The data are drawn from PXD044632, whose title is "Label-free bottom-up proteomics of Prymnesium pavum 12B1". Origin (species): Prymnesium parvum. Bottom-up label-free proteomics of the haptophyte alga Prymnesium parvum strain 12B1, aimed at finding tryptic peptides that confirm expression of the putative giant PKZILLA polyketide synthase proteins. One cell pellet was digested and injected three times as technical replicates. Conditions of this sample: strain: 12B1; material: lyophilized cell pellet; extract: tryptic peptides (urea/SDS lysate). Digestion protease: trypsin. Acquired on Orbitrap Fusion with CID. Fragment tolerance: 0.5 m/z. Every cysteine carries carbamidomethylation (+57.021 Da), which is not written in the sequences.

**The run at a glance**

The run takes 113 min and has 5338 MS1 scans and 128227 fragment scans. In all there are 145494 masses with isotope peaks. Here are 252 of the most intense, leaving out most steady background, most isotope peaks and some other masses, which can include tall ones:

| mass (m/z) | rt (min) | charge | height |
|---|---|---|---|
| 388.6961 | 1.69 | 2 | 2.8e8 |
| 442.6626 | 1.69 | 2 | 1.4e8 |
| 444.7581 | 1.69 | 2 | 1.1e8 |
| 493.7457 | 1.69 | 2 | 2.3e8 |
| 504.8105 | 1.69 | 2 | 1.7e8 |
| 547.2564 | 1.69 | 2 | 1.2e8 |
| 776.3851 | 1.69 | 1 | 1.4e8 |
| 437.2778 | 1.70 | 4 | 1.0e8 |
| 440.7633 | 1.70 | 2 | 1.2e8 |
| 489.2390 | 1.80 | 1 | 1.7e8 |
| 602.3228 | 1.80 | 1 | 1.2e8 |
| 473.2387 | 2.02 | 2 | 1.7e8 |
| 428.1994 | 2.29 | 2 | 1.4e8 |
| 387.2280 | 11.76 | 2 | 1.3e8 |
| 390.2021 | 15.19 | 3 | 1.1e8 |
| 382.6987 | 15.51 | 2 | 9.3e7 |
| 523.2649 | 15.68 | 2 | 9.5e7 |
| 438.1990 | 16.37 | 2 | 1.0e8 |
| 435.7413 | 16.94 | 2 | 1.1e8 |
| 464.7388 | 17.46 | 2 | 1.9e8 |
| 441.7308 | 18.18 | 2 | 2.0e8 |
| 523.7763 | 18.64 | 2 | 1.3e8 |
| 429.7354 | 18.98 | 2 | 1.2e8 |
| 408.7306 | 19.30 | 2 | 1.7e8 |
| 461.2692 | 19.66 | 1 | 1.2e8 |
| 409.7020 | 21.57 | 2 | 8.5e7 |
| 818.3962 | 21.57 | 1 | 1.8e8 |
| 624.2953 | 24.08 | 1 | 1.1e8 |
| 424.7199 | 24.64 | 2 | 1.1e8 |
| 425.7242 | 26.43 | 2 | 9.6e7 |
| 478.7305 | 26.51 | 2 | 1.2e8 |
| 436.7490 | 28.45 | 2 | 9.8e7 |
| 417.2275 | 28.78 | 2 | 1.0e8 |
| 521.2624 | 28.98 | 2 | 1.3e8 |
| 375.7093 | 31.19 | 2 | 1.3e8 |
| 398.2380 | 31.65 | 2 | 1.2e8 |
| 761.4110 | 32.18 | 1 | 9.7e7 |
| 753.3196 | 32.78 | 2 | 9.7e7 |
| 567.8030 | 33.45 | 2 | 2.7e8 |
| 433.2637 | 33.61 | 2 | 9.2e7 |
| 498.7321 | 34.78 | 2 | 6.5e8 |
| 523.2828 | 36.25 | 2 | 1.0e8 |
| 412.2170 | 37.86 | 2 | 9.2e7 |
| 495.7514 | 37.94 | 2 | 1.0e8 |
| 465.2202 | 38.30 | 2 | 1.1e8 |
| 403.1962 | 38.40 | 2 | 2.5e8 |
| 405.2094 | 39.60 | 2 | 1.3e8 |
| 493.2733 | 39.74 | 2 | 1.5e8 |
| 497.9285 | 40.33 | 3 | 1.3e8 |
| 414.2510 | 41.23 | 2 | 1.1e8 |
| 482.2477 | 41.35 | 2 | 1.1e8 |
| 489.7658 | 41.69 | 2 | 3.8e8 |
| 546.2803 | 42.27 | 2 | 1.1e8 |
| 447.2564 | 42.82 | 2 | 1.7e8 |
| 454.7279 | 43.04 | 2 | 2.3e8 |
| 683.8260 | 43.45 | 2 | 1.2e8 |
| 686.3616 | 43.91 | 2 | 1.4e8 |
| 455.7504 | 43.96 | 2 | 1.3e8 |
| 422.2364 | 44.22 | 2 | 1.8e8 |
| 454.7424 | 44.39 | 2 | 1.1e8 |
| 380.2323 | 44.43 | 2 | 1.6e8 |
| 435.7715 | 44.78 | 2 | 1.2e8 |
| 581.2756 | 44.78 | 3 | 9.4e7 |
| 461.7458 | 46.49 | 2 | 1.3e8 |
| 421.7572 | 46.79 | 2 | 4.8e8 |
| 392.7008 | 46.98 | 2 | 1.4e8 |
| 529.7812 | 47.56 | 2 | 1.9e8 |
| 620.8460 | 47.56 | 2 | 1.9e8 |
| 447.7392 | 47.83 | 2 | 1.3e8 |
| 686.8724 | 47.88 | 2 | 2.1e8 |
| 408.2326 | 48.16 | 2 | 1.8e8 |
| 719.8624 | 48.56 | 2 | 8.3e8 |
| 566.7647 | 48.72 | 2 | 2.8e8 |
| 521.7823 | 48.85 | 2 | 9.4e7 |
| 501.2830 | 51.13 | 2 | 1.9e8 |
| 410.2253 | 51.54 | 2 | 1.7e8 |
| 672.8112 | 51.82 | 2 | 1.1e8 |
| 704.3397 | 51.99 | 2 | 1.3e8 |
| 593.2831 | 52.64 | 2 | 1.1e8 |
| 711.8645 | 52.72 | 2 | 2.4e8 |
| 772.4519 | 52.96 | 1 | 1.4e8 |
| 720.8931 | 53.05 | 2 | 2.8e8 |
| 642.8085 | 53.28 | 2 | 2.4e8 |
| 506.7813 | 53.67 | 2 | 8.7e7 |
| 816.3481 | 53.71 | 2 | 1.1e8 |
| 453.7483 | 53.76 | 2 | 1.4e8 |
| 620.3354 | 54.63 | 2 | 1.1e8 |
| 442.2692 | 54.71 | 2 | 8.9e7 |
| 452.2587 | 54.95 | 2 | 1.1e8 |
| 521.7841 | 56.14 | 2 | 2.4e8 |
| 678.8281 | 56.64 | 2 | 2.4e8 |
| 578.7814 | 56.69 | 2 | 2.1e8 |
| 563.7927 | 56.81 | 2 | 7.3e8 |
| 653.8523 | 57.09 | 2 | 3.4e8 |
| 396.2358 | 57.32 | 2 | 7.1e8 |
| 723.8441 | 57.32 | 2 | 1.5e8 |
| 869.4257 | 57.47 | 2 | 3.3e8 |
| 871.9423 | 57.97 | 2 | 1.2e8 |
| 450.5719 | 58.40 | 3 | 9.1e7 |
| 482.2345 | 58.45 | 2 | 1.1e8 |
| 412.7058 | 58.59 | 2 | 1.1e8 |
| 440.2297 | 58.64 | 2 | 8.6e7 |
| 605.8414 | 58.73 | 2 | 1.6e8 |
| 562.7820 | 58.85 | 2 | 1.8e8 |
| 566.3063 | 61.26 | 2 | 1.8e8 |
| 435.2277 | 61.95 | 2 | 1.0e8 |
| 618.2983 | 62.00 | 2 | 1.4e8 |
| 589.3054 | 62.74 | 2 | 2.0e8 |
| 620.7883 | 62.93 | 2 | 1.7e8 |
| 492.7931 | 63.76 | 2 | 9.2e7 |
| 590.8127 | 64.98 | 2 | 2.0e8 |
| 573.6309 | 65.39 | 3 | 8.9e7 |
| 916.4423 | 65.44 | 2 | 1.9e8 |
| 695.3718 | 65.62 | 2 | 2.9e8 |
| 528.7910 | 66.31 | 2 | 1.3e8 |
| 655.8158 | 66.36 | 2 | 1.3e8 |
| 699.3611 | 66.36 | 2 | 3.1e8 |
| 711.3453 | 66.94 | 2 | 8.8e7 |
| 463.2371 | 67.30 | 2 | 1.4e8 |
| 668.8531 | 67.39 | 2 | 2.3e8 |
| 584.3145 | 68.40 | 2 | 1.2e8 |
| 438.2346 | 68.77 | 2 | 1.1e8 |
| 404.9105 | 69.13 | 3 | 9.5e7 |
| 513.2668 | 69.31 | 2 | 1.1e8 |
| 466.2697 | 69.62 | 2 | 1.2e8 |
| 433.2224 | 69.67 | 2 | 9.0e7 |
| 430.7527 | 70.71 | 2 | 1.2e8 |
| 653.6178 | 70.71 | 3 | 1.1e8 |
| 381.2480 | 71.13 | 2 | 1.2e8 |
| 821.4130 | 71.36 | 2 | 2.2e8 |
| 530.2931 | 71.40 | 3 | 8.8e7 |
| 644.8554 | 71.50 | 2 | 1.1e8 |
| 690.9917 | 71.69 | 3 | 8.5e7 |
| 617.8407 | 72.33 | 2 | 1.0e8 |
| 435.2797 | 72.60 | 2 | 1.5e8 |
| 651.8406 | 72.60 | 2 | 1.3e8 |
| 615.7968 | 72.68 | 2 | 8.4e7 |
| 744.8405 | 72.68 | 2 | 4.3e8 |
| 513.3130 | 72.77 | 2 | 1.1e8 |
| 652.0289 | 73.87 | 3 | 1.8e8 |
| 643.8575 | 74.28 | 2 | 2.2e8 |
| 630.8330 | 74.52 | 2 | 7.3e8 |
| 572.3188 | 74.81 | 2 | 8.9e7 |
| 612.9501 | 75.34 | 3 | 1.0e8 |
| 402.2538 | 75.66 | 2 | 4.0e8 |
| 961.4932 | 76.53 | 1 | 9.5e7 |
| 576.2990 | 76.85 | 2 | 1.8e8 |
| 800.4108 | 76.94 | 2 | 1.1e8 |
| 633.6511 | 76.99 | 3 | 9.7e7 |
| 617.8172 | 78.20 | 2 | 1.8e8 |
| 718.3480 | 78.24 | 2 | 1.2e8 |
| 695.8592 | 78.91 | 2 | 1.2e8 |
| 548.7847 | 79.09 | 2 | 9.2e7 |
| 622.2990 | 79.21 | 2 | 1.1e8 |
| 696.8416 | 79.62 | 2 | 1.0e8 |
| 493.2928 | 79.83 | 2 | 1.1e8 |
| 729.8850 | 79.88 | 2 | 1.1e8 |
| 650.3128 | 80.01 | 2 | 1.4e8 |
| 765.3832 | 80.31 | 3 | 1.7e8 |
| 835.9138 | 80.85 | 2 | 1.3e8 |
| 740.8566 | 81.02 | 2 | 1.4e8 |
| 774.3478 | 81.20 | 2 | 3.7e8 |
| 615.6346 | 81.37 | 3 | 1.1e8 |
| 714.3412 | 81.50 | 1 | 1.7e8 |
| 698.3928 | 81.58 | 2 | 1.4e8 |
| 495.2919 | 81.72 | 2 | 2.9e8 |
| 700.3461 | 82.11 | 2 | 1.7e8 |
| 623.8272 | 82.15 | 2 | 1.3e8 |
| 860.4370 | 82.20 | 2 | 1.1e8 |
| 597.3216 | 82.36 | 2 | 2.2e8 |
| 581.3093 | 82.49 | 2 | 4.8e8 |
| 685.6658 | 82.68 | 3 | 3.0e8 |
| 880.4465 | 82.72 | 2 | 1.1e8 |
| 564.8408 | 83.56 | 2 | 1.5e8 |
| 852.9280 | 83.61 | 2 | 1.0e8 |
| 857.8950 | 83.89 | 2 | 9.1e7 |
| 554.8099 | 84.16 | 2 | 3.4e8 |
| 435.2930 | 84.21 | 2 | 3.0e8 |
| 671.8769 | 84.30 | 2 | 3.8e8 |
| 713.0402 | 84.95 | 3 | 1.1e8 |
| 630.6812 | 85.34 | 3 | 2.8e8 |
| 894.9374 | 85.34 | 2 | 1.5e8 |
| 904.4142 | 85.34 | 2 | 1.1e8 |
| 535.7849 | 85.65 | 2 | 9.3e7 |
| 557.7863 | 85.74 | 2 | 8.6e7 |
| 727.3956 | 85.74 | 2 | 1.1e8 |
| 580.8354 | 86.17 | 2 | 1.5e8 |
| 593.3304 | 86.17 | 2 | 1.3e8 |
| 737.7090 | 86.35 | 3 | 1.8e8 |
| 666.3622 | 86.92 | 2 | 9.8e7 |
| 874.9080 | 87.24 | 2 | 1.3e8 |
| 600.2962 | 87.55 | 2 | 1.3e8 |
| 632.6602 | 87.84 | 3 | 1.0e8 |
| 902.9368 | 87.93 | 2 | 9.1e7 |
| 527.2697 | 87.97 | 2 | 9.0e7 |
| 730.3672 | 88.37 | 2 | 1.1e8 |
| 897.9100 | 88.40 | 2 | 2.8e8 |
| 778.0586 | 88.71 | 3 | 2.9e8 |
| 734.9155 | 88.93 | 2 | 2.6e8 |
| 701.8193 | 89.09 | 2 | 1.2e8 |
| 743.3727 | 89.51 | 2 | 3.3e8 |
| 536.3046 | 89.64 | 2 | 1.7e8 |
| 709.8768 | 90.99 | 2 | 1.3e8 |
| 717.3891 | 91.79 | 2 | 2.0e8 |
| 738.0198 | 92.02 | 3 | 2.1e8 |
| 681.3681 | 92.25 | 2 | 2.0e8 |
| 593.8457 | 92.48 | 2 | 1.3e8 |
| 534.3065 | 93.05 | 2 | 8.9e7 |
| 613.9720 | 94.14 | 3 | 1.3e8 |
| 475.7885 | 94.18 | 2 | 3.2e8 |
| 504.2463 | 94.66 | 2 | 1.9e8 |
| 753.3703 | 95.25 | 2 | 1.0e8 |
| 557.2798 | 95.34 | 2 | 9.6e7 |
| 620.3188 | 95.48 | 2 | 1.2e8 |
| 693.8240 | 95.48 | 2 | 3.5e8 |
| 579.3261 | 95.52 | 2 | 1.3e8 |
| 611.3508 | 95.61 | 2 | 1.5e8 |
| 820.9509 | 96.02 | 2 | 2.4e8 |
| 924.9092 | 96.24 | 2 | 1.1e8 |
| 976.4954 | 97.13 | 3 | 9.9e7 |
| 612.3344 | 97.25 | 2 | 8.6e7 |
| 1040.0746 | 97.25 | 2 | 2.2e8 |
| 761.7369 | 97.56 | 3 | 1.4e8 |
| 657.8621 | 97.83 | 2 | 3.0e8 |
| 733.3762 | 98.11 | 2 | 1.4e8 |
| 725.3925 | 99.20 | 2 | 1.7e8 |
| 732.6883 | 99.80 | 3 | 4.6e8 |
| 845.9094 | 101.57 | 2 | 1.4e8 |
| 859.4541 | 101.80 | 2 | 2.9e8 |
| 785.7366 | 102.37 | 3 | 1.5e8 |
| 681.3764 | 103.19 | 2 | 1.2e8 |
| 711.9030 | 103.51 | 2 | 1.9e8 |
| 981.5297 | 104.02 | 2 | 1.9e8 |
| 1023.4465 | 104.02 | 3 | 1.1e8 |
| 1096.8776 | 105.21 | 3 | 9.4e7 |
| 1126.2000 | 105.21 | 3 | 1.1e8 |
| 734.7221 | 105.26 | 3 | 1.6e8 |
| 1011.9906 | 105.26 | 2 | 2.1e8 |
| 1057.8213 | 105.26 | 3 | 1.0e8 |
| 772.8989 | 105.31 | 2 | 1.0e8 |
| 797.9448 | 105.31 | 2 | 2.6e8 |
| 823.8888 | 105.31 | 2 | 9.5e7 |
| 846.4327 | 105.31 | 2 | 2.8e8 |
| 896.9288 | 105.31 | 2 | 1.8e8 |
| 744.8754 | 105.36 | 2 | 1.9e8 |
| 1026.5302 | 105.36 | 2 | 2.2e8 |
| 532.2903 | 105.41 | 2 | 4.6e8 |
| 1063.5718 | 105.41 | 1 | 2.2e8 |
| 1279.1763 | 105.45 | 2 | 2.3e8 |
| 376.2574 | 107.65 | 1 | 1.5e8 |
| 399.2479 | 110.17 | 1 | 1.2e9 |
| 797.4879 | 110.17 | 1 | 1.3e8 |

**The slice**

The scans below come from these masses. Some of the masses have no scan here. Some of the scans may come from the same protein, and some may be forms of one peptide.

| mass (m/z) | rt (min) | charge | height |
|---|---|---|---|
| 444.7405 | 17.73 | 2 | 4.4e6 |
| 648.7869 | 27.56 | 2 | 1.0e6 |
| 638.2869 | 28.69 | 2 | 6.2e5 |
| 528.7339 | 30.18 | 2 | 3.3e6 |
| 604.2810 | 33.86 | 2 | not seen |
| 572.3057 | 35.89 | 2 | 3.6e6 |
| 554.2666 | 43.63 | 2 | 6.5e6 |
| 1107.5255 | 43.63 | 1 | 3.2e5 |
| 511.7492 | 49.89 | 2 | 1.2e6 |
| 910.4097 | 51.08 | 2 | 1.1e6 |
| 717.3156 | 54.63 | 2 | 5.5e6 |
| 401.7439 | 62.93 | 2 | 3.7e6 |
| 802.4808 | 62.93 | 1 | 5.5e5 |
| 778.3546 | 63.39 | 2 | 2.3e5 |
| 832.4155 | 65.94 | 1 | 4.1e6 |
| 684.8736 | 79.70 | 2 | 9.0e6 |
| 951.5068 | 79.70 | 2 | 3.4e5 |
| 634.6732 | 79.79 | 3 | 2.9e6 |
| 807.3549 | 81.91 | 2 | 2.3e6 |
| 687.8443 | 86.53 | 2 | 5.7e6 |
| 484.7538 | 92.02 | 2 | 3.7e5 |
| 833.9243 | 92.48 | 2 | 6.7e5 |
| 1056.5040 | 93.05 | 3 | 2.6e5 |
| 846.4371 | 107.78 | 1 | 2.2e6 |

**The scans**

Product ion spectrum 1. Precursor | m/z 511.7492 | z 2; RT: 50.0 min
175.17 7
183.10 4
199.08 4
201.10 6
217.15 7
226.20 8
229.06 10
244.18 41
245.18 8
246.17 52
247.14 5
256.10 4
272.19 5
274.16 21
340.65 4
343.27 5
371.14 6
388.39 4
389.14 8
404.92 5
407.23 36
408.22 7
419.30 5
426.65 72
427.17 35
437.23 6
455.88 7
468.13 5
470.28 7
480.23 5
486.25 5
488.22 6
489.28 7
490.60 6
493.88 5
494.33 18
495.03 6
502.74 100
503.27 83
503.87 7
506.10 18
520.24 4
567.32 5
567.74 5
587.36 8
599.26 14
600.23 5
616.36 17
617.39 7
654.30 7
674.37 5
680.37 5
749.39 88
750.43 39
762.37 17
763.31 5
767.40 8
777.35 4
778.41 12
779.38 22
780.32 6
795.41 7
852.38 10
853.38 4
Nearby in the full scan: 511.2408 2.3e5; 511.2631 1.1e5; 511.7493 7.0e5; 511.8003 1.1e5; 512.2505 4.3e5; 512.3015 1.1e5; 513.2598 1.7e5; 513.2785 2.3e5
Possible identities:
1. CIDNIYPK (0.99)
Peak labels:
y2-H2O+	226.20
y2+	244.18
a2+	246.17
b2-H2O+	256.10
b2+	274.16
b3-H2O+	371.14
b3+	389.14
y3+	407.23
y3+ isotope	408.22
b4-NH3+	486.25
precursor-H2O++	502.74
y4+	520.24
b5-NH3+	599.26
b5-NH3+ isotope	600.23
b5+	616.36
y6+	749.39
y6+ isotope	750.43
b6-NH3+	762.37
b6-NH3+ isotope	763.31
b6+	779.38
b6+ isotope	780.32

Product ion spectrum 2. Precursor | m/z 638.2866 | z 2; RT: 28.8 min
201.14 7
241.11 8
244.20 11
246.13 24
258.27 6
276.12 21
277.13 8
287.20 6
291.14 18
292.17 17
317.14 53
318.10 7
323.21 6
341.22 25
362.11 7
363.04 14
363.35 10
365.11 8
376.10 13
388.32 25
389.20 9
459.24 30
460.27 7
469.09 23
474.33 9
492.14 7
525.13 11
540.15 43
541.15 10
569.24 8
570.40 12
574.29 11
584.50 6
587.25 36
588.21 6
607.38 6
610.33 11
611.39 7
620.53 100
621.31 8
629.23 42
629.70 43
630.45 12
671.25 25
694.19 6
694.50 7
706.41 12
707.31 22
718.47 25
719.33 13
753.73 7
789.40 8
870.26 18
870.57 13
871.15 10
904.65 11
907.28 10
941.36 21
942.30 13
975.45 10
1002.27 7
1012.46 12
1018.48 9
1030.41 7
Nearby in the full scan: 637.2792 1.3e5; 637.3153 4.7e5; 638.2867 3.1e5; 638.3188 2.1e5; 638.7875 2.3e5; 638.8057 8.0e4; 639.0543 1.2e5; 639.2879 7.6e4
Possible identities:
1. EQNDAMQAAAAR (0.99)
Peak labels:
b2-NH3+	241.11
y2+	246.13
y3+	317.14
y4+	388.32
y4+ isotope	389.20
y5+	459.24
y5+ isotope	460.27
b4-H2O+	469.09
b5-H2O+	540.15
y6-H2O+	569.24
y6+	587.25
y6+ isotope	588.21
precursor-H2O++	629.23
b6-H2O+	671.25
y7+	718.47
y7+ isotope	719.33
y8+	789.40
b8-H2O+	870.26
b9-H2O+	941.36
b10-H2O+	1012.46
y10+	1018.48
b10+	1030.41

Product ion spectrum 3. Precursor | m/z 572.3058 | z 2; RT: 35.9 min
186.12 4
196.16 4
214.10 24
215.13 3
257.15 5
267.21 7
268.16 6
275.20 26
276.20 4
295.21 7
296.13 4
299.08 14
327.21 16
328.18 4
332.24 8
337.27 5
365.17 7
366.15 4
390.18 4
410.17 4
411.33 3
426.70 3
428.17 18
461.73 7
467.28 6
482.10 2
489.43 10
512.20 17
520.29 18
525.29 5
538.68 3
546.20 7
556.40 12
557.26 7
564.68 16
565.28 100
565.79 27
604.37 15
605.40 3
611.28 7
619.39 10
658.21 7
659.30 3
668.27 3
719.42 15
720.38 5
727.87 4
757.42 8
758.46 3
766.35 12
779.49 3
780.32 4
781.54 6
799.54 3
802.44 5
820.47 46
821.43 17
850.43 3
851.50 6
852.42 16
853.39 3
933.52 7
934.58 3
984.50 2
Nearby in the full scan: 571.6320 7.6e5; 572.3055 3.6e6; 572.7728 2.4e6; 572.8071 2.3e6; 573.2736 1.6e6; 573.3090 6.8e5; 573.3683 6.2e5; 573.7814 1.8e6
Possible identities: no reliable match

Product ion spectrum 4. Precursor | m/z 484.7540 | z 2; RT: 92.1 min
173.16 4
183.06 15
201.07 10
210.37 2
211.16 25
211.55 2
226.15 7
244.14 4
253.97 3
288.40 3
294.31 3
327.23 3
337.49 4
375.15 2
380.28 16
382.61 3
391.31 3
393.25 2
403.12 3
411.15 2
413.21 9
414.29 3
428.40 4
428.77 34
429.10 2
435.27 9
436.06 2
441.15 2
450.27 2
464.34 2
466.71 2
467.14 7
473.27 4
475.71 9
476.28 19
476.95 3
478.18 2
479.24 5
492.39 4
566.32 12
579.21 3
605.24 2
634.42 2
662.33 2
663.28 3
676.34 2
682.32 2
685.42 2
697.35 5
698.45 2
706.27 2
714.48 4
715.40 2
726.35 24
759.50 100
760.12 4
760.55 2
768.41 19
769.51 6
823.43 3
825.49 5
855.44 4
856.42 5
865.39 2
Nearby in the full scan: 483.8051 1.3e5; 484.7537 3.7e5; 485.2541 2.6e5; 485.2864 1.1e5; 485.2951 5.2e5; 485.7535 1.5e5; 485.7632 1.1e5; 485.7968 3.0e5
Possible identities:
1. ISAMMFLR (0.99)
Peak labels:
a2+	173.16
b2-H2O+	183.06
b2+	201.07
a3+	244.14
b4+	403.12
y3+	435.27
precursor-H2O++	475.71
y4+	566.32
b6-H2O+	663.28
y5+	697.35
y5+ isotope	698.45
y6+	768.41
y6+ isotope	769.51
y7+	855.44

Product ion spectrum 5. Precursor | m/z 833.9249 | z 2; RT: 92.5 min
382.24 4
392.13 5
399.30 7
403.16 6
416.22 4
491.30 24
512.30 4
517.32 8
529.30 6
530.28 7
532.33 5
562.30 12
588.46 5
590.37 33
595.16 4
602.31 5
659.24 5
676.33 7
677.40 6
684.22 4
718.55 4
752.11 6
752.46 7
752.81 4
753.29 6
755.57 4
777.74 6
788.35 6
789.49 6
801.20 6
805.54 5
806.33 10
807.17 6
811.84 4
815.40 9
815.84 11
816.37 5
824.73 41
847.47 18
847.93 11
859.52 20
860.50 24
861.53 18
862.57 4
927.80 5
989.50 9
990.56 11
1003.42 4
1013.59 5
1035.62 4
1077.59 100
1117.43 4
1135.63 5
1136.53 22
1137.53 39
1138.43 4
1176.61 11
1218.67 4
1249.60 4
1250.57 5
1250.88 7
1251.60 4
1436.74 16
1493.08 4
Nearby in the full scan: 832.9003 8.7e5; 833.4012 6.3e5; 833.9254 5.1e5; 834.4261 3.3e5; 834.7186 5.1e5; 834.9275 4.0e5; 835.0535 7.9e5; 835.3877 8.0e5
Possible identities:
1. YVEVVPDM[Oxidation]PLAYVR (0.90)
Peak labels:
b3+	392.13
b4+	491.30
a5+	562.30
b5+	590.37
y6+	718.55
y13++	752.46
precursor-H2O++	824.73
y7-H2O+	847.47
y9+	1077.59
y10+	1176.61

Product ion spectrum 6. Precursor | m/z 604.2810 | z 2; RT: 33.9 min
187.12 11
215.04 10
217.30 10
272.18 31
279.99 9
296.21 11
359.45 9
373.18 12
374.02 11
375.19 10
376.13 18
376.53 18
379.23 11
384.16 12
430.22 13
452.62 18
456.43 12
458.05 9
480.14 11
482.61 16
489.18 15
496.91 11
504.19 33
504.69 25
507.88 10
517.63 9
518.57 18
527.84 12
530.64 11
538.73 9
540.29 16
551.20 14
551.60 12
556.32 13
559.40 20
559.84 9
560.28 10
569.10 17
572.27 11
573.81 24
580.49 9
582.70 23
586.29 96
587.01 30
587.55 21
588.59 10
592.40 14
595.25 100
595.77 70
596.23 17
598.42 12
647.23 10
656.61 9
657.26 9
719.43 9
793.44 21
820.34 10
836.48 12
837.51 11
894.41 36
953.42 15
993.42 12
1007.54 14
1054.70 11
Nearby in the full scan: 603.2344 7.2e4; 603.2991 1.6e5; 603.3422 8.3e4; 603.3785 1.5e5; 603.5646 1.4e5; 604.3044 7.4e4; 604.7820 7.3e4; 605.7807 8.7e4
Possible identities:
1. VTLM[Oxidation]DDSGTPR (0.99)
Peak labels:
y2+	272.18
b3-H2O+	296.21
y3+	373.18
y4+	430.22
y9++	504.19
precursor-H2O++	595.25
y8+	894.41
y9+	1007.54

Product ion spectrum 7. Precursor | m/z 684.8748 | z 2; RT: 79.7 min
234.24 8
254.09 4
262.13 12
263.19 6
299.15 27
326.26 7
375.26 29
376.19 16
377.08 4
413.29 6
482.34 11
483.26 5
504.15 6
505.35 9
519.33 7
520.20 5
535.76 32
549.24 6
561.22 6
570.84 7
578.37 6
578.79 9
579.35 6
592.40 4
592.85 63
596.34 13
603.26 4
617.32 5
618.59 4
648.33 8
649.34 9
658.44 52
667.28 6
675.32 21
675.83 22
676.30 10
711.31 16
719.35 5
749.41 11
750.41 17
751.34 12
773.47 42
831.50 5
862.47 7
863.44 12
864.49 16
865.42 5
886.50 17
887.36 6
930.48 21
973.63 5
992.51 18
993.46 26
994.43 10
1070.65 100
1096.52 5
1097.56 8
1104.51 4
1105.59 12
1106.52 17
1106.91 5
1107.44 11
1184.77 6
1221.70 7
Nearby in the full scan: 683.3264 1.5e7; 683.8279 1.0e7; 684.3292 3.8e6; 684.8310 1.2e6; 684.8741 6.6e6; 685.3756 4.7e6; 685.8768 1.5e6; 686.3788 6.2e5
Possible identities:
1. ALNPSLDPSVLSR (0.99)
Peak labels:
y2+	262.13
b3+	299.15
y3+	375.26
b5+	483.26
y10++	535.76
y5+	561.22
b6-H2O+	578.37
b6-NH3+	579.35
y11++	592.85
b6+	596.34
y12++	649.34
y6+	658.44
precursor-H2O++	675.83
b7+	711.31
y7+	773.47
y8+	886.50
y8+ isotope	887.36
y9+	973.63
y10+	1070.65
y11+	1184.77

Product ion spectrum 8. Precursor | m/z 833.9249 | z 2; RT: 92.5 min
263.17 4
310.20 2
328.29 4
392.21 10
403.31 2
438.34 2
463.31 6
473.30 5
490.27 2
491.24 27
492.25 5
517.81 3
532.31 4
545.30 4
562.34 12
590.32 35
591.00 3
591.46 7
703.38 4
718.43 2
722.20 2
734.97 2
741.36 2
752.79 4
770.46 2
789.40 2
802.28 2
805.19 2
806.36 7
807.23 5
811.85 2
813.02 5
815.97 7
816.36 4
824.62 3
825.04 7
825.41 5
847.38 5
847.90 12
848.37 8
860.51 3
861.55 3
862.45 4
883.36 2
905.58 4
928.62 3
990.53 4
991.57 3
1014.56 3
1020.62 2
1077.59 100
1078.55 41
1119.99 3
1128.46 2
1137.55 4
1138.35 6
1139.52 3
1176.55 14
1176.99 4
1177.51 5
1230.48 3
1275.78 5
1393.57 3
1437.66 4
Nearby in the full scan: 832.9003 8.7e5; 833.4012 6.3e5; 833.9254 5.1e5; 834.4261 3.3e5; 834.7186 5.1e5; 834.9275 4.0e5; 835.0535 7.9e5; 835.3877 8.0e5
Same precursor as scan 5 and at about the same time. Shared peaks include that scan's b3+, b4+, b5+, y6+, y9+ and y10+.
Possible identities:
1. YVEVVPDM[Oxidation]PLAYVR (0.99)
Peak labels:
b2+	263.17
b3+	392.21
a4+	463.31
b4-H2O+	473.30
y4-H2O+	490.27
b4+	491.24
b4+ isotope	492.25
a5+	562.34
b5+	590.32
y6+	718.43
b7+	802.28
precursor-H2O++	825.04
y7-NH3+	848.37
y9+	1077.59
y9+ isotope	1078.55
y10+	1176.55
b11+	1230.48
y11+	1275.78
b12+	1393.57

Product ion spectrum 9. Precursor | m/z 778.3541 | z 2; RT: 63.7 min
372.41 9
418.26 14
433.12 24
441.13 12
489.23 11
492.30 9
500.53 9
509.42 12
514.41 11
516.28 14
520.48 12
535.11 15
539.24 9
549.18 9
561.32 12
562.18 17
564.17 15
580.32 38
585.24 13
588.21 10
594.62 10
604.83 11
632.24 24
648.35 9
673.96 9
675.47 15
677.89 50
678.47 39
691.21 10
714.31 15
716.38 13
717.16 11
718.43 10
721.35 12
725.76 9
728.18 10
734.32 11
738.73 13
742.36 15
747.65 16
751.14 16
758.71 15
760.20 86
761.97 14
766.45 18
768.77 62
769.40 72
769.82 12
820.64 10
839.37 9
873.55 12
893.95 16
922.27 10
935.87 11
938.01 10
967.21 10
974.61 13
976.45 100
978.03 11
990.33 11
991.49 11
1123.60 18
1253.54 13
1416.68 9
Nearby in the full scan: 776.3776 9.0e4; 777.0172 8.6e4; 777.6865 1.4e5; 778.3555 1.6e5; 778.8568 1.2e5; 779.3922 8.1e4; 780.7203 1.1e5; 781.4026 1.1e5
Possible identities: no peptide assigned

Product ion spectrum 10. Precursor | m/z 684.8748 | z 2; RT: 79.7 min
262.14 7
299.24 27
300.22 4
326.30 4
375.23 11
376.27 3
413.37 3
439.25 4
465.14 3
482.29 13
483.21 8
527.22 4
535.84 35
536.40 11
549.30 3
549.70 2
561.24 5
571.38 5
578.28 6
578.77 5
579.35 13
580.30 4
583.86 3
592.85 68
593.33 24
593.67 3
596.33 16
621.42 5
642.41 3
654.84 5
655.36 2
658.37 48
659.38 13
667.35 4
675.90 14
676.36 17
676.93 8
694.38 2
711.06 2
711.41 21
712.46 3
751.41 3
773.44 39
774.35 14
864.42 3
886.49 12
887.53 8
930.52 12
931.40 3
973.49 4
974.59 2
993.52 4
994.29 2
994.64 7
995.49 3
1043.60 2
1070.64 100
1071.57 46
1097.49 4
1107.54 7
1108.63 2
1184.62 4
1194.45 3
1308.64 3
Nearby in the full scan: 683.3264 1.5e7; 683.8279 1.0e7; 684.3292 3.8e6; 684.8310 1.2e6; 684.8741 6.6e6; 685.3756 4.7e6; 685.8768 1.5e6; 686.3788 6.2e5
Same precursor as scan 7 and at about the same time. Recurring here: scan 7's y6+, y7+, y8+, y9+, y10+, y10++, y11+ and y11++.
Possible identities:
1. ALNPSLDPSVLSR (0.99)
Peak labels:
y2+	262.14
b3+	299.24
y3+	375.23
y3+ isotope	376.27
b5+	483.21
y10++	535.84
y5+	561.24
b6-H2O+	578.28
b6-NH3+	579.35
b6-NH3+ isotope	580.30
y11++	592.85
b6+	596.33
y6+	658.37
y6+ isotope	659.38
precursor-H2O++	675.90
b7-NH3+	694.38
b7+	711.41
b7+ isotope	712.46
y7+	773.44
y7+ isotope	774.35
y8+	886.49
y8+ isotope	887.53
y9+	973.49
y9+ isotope	974.59
b10+	994.64
b10+ isotope	995.49
y10+	1070.64
y10+ isotope	1071.57
b11+	1107.54
b11+ isotope	1108.63
y11+	1184.62

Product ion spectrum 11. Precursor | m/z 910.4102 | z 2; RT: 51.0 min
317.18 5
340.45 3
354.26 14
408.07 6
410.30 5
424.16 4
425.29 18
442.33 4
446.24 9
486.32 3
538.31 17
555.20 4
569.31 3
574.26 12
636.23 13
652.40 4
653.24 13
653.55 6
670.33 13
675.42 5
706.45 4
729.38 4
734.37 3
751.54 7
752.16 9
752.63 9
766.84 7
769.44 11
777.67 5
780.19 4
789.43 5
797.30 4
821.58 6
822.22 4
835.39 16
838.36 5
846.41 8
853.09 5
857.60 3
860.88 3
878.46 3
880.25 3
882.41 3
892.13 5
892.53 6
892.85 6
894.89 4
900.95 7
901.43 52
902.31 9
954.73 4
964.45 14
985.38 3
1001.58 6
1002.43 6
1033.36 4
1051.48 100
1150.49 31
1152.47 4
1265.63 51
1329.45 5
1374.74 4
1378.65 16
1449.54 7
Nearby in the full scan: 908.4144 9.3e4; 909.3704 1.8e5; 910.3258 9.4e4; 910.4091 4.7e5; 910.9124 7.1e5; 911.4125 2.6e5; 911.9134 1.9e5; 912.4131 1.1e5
Possible identities:
1. QNQALDVSECTQEAAR (0.99)
Peak labels:
y3+	317.18
b3-NH3+	354.26
b4-H2O+	424.16
b4-NH3+	425.29
b4+	442.33
y4+	446.24
b5-NH3+	538.31
b5+	555.20
y5+	574.26
b6-H2O+	652.40
b6-NH3+	653.24
b6+	670.33
y6+	675.42
b7-H2O+	751.54
b7+	769.44
y14++	789.43
y7+	835.39
b8-H2O+	838.36
y15++	846.41
precursor-H2O++	901.43
y8+	964.45
b9+	985.38
y9-H2O+	1033.36
y9+	1051.48
y10+	1150.49
y11+	1265.63
b12+	1374.74
y12+	1378.65

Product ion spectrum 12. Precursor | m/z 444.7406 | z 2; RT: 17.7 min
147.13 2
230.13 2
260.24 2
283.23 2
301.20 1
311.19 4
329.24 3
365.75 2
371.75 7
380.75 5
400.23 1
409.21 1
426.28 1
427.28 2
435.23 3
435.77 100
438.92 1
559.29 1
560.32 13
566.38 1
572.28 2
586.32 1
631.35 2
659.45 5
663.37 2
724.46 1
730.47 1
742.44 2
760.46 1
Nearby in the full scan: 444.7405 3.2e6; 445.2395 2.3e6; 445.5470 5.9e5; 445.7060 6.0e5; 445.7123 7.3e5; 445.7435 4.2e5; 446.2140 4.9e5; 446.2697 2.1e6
Possible identities:
1. AGTVGNEIK (0.99)
Peak labels:
y1+	147.13
y2+	260.24
b4-H2O+	311.19
b4+	329.24
y7++	380.75
precursor-H2O++	435.77
y5+	560.32
y6+	659.45

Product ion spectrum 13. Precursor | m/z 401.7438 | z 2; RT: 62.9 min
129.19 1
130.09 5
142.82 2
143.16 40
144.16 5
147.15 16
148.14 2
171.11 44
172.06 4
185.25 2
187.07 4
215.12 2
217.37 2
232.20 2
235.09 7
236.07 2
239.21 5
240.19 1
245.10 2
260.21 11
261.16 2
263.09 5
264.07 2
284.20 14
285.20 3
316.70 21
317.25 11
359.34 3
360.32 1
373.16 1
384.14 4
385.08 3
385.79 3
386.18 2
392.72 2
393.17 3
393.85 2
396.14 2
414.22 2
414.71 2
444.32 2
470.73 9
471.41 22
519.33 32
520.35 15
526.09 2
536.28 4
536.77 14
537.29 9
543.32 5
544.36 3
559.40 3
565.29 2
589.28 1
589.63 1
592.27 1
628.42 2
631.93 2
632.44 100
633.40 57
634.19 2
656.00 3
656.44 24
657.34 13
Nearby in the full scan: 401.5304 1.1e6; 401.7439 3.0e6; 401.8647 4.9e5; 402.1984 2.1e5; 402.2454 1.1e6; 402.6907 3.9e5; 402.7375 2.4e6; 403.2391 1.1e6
Possible identities:
1. GLICVIK (0.99)
Peak labels:
y1-NH3+	130.09
a2+	143.16
y1+	147.15
b2+	171.11
y2+	260.21
b3+	284.20
y5++	316.70
y3+	359.34
b4+	444.32
y4+	519.33
b5+	543.32
y5+	632.44
b6+	656.44
b6+ isotope	657.34

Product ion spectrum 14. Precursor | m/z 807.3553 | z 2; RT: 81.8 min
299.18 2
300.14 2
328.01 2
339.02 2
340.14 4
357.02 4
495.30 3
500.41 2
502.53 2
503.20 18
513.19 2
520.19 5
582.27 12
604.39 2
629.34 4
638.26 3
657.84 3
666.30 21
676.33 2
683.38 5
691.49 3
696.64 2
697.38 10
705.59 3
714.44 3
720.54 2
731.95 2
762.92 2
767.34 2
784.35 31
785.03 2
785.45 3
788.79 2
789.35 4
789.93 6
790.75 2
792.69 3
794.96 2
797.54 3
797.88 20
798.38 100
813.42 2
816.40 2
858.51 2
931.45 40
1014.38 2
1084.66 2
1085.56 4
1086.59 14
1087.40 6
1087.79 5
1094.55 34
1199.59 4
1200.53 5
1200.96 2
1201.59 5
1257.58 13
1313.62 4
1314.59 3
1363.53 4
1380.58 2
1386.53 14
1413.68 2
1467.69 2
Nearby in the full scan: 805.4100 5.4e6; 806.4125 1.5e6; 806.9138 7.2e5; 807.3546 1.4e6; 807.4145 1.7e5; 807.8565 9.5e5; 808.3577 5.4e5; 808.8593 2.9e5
Possible identities:
1. QVEYYFSDSNFSK (0.99)
Peak labels:
b3-NH3+	340.14
y4+	495.30
b4-NH3+	503.20
b4+	520.19
y5+	582.27
y10++	629.34
b5-NH3+	666.30
b5+	683.38
y6+	697.38
y7-NH3+	767.34
y7+	784.35
precursor-H2O++	798.38
b6-NH3+	813.42
y8+	931.45
b8-H2O+	1014.38
y9+	1094.55
y10+	1257.58
b11-NH3+	1363.53
b11+	1380.58
y11+	1386.53

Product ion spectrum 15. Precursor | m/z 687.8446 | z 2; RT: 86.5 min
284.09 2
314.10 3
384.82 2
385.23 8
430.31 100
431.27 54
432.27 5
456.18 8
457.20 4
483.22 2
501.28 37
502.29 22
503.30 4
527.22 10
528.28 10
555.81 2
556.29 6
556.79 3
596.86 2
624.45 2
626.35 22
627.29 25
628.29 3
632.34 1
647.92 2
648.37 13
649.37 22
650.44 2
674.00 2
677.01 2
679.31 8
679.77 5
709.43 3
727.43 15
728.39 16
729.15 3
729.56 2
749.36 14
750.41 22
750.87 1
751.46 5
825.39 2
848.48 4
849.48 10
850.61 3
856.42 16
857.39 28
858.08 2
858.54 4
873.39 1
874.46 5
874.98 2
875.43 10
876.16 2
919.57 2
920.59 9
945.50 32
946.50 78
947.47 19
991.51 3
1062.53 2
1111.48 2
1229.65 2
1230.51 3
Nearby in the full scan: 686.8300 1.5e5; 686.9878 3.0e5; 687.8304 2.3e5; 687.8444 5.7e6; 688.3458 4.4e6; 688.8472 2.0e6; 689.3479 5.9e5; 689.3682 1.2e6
Possible identities:
1. [Acetyl]-AAEAAAVTFAPGEK (0.99)
Peak labels:
b3+	314.10
b4+	385.23
y4+	430.31
b5+	456.18
y5-H2O+	483.22
y5+	501.28
b6+	527.22
b7+	626.35
y6+	648.37
b8-H2O+	709.43
b8+	727.43
y7+	749.36
y8+	848.48
b9-H2O+	856.42
b9+	874.46
b10+	945.50

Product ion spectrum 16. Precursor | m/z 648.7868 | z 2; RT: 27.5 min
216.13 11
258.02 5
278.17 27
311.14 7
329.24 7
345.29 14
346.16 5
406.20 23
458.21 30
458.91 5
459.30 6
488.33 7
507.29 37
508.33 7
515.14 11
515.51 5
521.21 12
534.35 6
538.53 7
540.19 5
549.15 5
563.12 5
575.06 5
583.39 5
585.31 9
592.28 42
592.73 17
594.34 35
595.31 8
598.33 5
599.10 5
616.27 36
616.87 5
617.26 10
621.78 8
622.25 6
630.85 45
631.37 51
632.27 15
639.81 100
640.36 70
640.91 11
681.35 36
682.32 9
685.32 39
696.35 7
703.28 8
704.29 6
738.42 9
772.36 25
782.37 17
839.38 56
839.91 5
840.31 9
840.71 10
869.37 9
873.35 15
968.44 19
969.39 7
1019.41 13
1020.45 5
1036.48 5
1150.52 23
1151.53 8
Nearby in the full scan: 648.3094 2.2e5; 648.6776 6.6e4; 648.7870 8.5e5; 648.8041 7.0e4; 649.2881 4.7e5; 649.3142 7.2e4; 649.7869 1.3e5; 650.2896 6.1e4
Possible identities:
1. [Acetyl]-ASQEGTSSTQMK (0.99)
Peak labels:
y2+	278.17
b3-H2O+	311.14
b3+	329.24
y3+	406.20
b4+	458.21
y4+	507.29
y4+ isotope	508.33
b5+	515.14
y11++	592.28
y5+	594.34
y5+ isotope	595.31
b6-H2O+	598.33
b6+	616.27
precursor-H2O++	639.81
y6+	681.35
y6+ isotope	682.32
b7-H2O+	685.32
b7+	703.28
b8-H2O+	772.36
y7+	782.37
y8+	839.38
b9-H2O+	873.35
y9+	968.44
y9+ isotope	969.39
b10+	1019.41
b10+ isotope	1020.45
b11+	1150.52
b11+ isotope	1151.53

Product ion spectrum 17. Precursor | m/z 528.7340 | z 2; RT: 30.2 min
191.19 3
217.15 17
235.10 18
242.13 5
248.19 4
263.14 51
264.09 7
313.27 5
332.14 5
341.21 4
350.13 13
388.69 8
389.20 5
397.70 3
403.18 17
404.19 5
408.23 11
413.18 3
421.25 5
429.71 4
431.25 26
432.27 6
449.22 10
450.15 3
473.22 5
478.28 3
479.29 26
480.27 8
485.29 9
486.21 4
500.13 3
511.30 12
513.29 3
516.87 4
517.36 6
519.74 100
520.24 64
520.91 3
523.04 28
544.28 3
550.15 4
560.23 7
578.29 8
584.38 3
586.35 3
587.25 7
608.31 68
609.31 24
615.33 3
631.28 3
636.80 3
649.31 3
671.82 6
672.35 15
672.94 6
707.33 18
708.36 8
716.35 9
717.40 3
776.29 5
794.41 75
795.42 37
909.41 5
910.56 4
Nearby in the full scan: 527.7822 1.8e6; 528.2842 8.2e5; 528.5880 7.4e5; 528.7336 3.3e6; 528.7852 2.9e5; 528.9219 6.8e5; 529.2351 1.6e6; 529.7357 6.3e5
Possible identities:
1. FDSVEACTK (0.99)
Peak labels:
a2+	235.10
y2+	248.19
b2+	263.14
b3-H2O+	332.14
b3+	350.13
y7-H2O++	388.69
y7++	397.70
y3+	408.23
a4+	421.25
b4-H2O+	431.25
b4-H2O+ isotope	432.27
b4+	449.22
b4+ isotope	450.15
y4+	479.29
y4+ isotope	480.27
precursor-H2O++	519.74
b5-H2O+	560.23
b5+	578.29
y5+	608.31
y5+ isotope	609.31
b6-H2O+	631.28
b6+	649.31
y6+	707.33
y6+ isotope	708.36
y7+	794.41
y7+ isotope	795.42
y8+	909.41

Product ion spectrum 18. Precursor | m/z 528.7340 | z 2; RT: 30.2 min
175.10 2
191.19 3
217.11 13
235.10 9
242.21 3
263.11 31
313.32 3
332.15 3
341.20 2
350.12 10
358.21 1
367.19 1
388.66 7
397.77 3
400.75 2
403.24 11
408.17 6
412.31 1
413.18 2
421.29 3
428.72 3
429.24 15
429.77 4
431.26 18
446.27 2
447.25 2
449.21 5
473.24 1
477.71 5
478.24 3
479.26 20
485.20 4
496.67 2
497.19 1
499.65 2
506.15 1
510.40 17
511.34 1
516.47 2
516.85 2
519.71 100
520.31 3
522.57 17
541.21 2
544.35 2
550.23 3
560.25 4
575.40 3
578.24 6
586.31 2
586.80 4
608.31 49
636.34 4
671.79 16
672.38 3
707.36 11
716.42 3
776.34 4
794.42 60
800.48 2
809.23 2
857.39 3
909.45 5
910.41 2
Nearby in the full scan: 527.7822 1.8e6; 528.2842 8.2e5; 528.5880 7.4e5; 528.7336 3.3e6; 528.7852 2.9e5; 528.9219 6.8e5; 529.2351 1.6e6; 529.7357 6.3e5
Same precursor as scan 17 and at about the same time. Shared peaks include scan 17's b5+, y3+, y4+, y5+, y6+, y7+, y7++ and y8+.
Possible identities:
1. FDSVEACTK (0.99)
Peak labels:
a2+	235.10
b2+	263.11
b3-H2O+	332.15
b3+	350.12
y7++	397.77
y3+	408.17
b4-H2O+	431.26
b4+	449.21
y4+	479.26
precursor-H2O++	519.71
a5+	550.23
b5-H2O+	560.25
b5+	578.24
y5+	608.31
y6+	707.36
y7-H2O+	776.34
y7+	794.42
y8+	909.45

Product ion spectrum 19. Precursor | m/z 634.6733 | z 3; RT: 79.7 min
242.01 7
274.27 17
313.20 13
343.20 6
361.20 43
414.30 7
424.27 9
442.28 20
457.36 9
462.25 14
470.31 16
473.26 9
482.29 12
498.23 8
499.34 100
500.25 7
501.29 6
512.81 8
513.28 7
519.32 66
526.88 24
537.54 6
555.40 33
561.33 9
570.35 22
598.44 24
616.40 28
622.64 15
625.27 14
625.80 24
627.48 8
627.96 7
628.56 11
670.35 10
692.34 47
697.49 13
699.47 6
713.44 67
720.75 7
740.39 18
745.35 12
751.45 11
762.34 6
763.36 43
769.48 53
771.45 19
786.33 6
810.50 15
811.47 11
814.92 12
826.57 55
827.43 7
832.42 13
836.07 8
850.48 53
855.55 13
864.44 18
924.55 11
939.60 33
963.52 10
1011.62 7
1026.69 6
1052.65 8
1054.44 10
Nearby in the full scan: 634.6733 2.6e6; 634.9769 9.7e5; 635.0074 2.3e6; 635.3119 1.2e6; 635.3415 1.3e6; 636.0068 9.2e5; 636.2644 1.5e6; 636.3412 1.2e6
Possible identities:
1. ALKPSTVLELSEDGTSVR (0.99)
Peak labels:
y2+	274.27
b3+	313.20
y3-H2O+	343.20
y3+	361.20
y4+	462.25
b9++	470.31
y9-H2O++	473.26
y9++	482.29
y5+	519.32
b10++	526.88
b11-H2O++	561.33
b11++ or a6+	570.35
b6+	598.44
y6-H2O+	616.40
b13++	692.34
b7+	697.49
y7-H2O+	745.35
y7+	763.36
b15++	771.45
b8+	810.50
b16++	814.92
y8-H2O+	832.42
y8+	850.48
b17-H2O++	855.55
b17++	864.44
b9+	939.60
y9+	963.52
b10+	1052.65

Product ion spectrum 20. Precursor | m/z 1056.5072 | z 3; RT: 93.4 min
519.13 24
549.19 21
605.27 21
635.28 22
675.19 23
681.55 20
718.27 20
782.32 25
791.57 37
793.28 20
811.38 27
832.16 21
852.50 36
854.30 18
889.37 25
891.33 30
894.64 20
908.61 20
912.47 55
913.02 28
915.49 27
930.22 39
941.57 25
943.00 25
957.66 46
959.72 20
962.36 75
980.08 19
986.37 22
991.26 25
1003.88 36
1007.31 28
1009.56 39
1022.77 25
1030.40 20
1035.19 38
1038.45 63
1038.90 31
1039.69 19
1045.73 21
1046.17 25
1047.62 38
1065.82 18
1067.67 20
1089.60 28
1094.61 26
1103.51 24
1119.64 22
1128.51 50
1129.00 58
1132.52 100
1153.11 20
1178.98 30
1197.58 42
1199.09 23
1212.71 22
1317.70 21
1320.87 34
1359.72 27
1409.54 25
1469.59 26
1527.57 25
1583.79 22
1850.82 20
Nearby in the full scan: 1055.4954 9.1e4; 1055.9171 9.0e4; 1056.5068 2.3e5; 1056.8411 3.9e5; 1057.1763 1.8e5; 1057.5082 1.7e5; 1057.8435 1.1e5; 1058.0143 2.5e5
Possible identities: unassigned

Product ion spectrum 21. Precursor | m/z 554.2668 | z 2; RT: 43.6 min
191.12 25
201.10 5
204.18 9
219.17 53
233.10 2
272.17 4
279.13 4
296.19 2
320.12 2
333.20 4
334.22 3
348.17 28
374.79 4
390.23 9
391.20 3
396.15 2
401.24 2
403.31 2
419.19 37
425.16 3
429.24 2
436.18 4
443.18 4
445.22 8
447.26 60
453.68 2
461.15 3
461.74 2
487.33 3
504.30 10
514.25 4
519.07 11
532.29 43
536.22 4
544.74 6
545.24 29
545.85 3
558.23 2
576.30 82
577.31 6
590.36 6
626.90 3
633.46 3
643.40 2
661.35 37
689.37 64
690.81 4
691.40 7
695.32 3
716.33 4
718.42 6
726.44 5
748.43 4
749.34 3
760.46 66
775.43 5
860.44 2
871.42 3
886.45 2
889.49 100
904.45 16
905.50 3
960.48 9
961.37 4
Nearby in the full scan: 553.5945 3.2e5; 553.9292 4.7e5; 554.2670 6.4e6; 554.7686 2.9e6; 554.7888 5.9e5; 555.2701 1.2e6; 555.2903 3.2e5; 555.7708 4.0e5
Possible identities:
1. FAEALEGGEGK (0.99)
Peak labels:
a2+	191.12
b2-H2O+	201.10
y2+	204.18
b2+	219.17
a3+	320.12
y3+	333.20
b3+	348.17
y4+	390.23
b4-H2O+	401.24
b4+	419.19
y5-H2O+	429.24
y9++	445.22
y5+	447.26
a5+	504.30
b5-H2O+	514.25
b5+	532.29
precursor-H2O++	545.24
y6-H2O+	558.23
y6+	576.30
y6+ isotope	577.31
b6-H2O+	643.40
b6+	661.35
y7+	689.37
b7+	718.42
y8+	760.46
b8+	775.43
y9-H2O+	871.42
b9-H2O+	886.45
y9+	889.49
b9+	904.45
b9+ isotope	905.50
y10+	960.48

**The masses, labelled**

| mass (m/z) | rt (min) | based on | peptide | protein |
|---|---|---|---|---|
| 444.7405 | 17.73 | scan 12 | AGTVGNEIK | HTH La-type RNA-binding domain-containing protein (A0AB34K7Y3) |
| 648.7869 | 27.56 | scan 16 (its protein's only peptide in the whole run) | [Acetyl]-ASQEGTSSTQMK | Bicarbonate transporter-like transmembrane domain-containing protein (A0AB34J597) (rests on one peptide) |
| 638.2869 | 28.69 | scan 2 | EQNDAMQAAAAR | beta-glucosidase (A0AB34J8F0) |
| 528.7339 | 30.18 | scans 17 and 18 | FDSVEACTK | HTH La-type RNA-binding domain-containing protein (A0AB34K7Y3) |
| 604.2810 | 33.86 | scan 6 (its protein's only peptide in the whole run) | VTLM[Oxidation]DDSGTPR | PDZ domain-containing protein (A0AB34JI00) (rests on one peptide) |
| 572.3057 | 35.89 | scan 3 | unknown | - |
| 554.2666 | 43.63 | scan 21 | FAEALEGGEGK | HTH La-type RNA-binding domain-containing protein (A0AB34K7Y3) |
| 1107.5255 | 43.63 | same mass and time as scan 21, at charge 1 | FAEALEGGEGK | HTH La-type RNA-binding domain-containing protein (A0AB34K7Y3) |
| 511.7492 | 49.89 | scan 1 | CIDNIYPK | HTH La-type RNA-binding domain-containing protein (A0AB34K7Y3) |
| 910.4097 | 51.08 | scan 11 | QNQALDVSECTQEAAR | Uncharacterized protein (A0AB34JNM5) |
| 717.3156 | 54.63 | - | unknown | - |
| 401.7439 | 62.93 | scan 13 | GLICVIK | HTH La-type RNA-binding domain-containing protein (A0AB34K7Y3) |
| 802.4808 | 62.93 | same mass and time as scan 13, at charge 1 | GLICVIK | HTH La-type RNA-binding domain-containing protein (A0AB34K7Y3) |
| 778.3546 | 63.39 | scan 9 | unknown | - |
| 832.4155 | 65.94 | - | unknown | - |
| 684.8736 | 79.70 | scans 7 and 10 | ALNPSLDPSVLSR | HTH La-type RNA-binding domain-containing protein (A0AB34K7Y3) |
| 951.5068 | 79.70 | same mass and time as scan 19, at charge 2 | ALKPSTVLELSEDGTSVR | HTH La-type RNA-binding domain-containing protein (A0AB34K7Y3) |
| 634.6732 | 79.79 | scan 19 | ALKPSTVLELSEDGTSVR | HTH La-type RNA-binding domain-containing protein (A0AB34K7Y3) |
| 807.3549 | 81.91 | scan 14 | QVEYYFSDSNFSK | HTH La-type RNA-binding domain-containing protein (A0AB34K7Y3) |
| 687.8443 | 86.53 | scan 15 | [Acetyl]-AAEAAAVTFAPGEK | HTH La-type RNA-binding domain-containing protein (A0AB34K7Y3) |
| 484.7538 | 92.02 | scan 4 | ISAMMFLR | beta-glucosidase (A0AB34J8F0) |
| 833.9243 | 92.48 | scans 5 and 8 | YVEVVPDM[Oxidation]PLAYVR | HTH La-type RNA-binding domain-containing protein (A0AB34K7Y3) |
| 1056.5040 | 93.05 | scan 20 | unknown | - |
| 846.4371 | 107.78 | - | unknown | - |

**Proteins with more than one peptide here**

- Scans 1, 5, 7, 8, 10, 12, 13, 14, 15, 17, 18, 19 and 21: 10 peptides of HTH La-type RNA-binding domain-containing protein (AB1Y20_000339, A0AB34K7Y3). These scans cover residues 2-24, 36-48, 77-107, 207-214, 256-262, 277-287 and 290-312 of its 375 residues.
- Scans 2 and 4: 2 peptides of beta-glucosidase (AB1Y20_003841, A0AB34J8F0). These scans cover residues 57-64 and 104-115 of its 655 residues.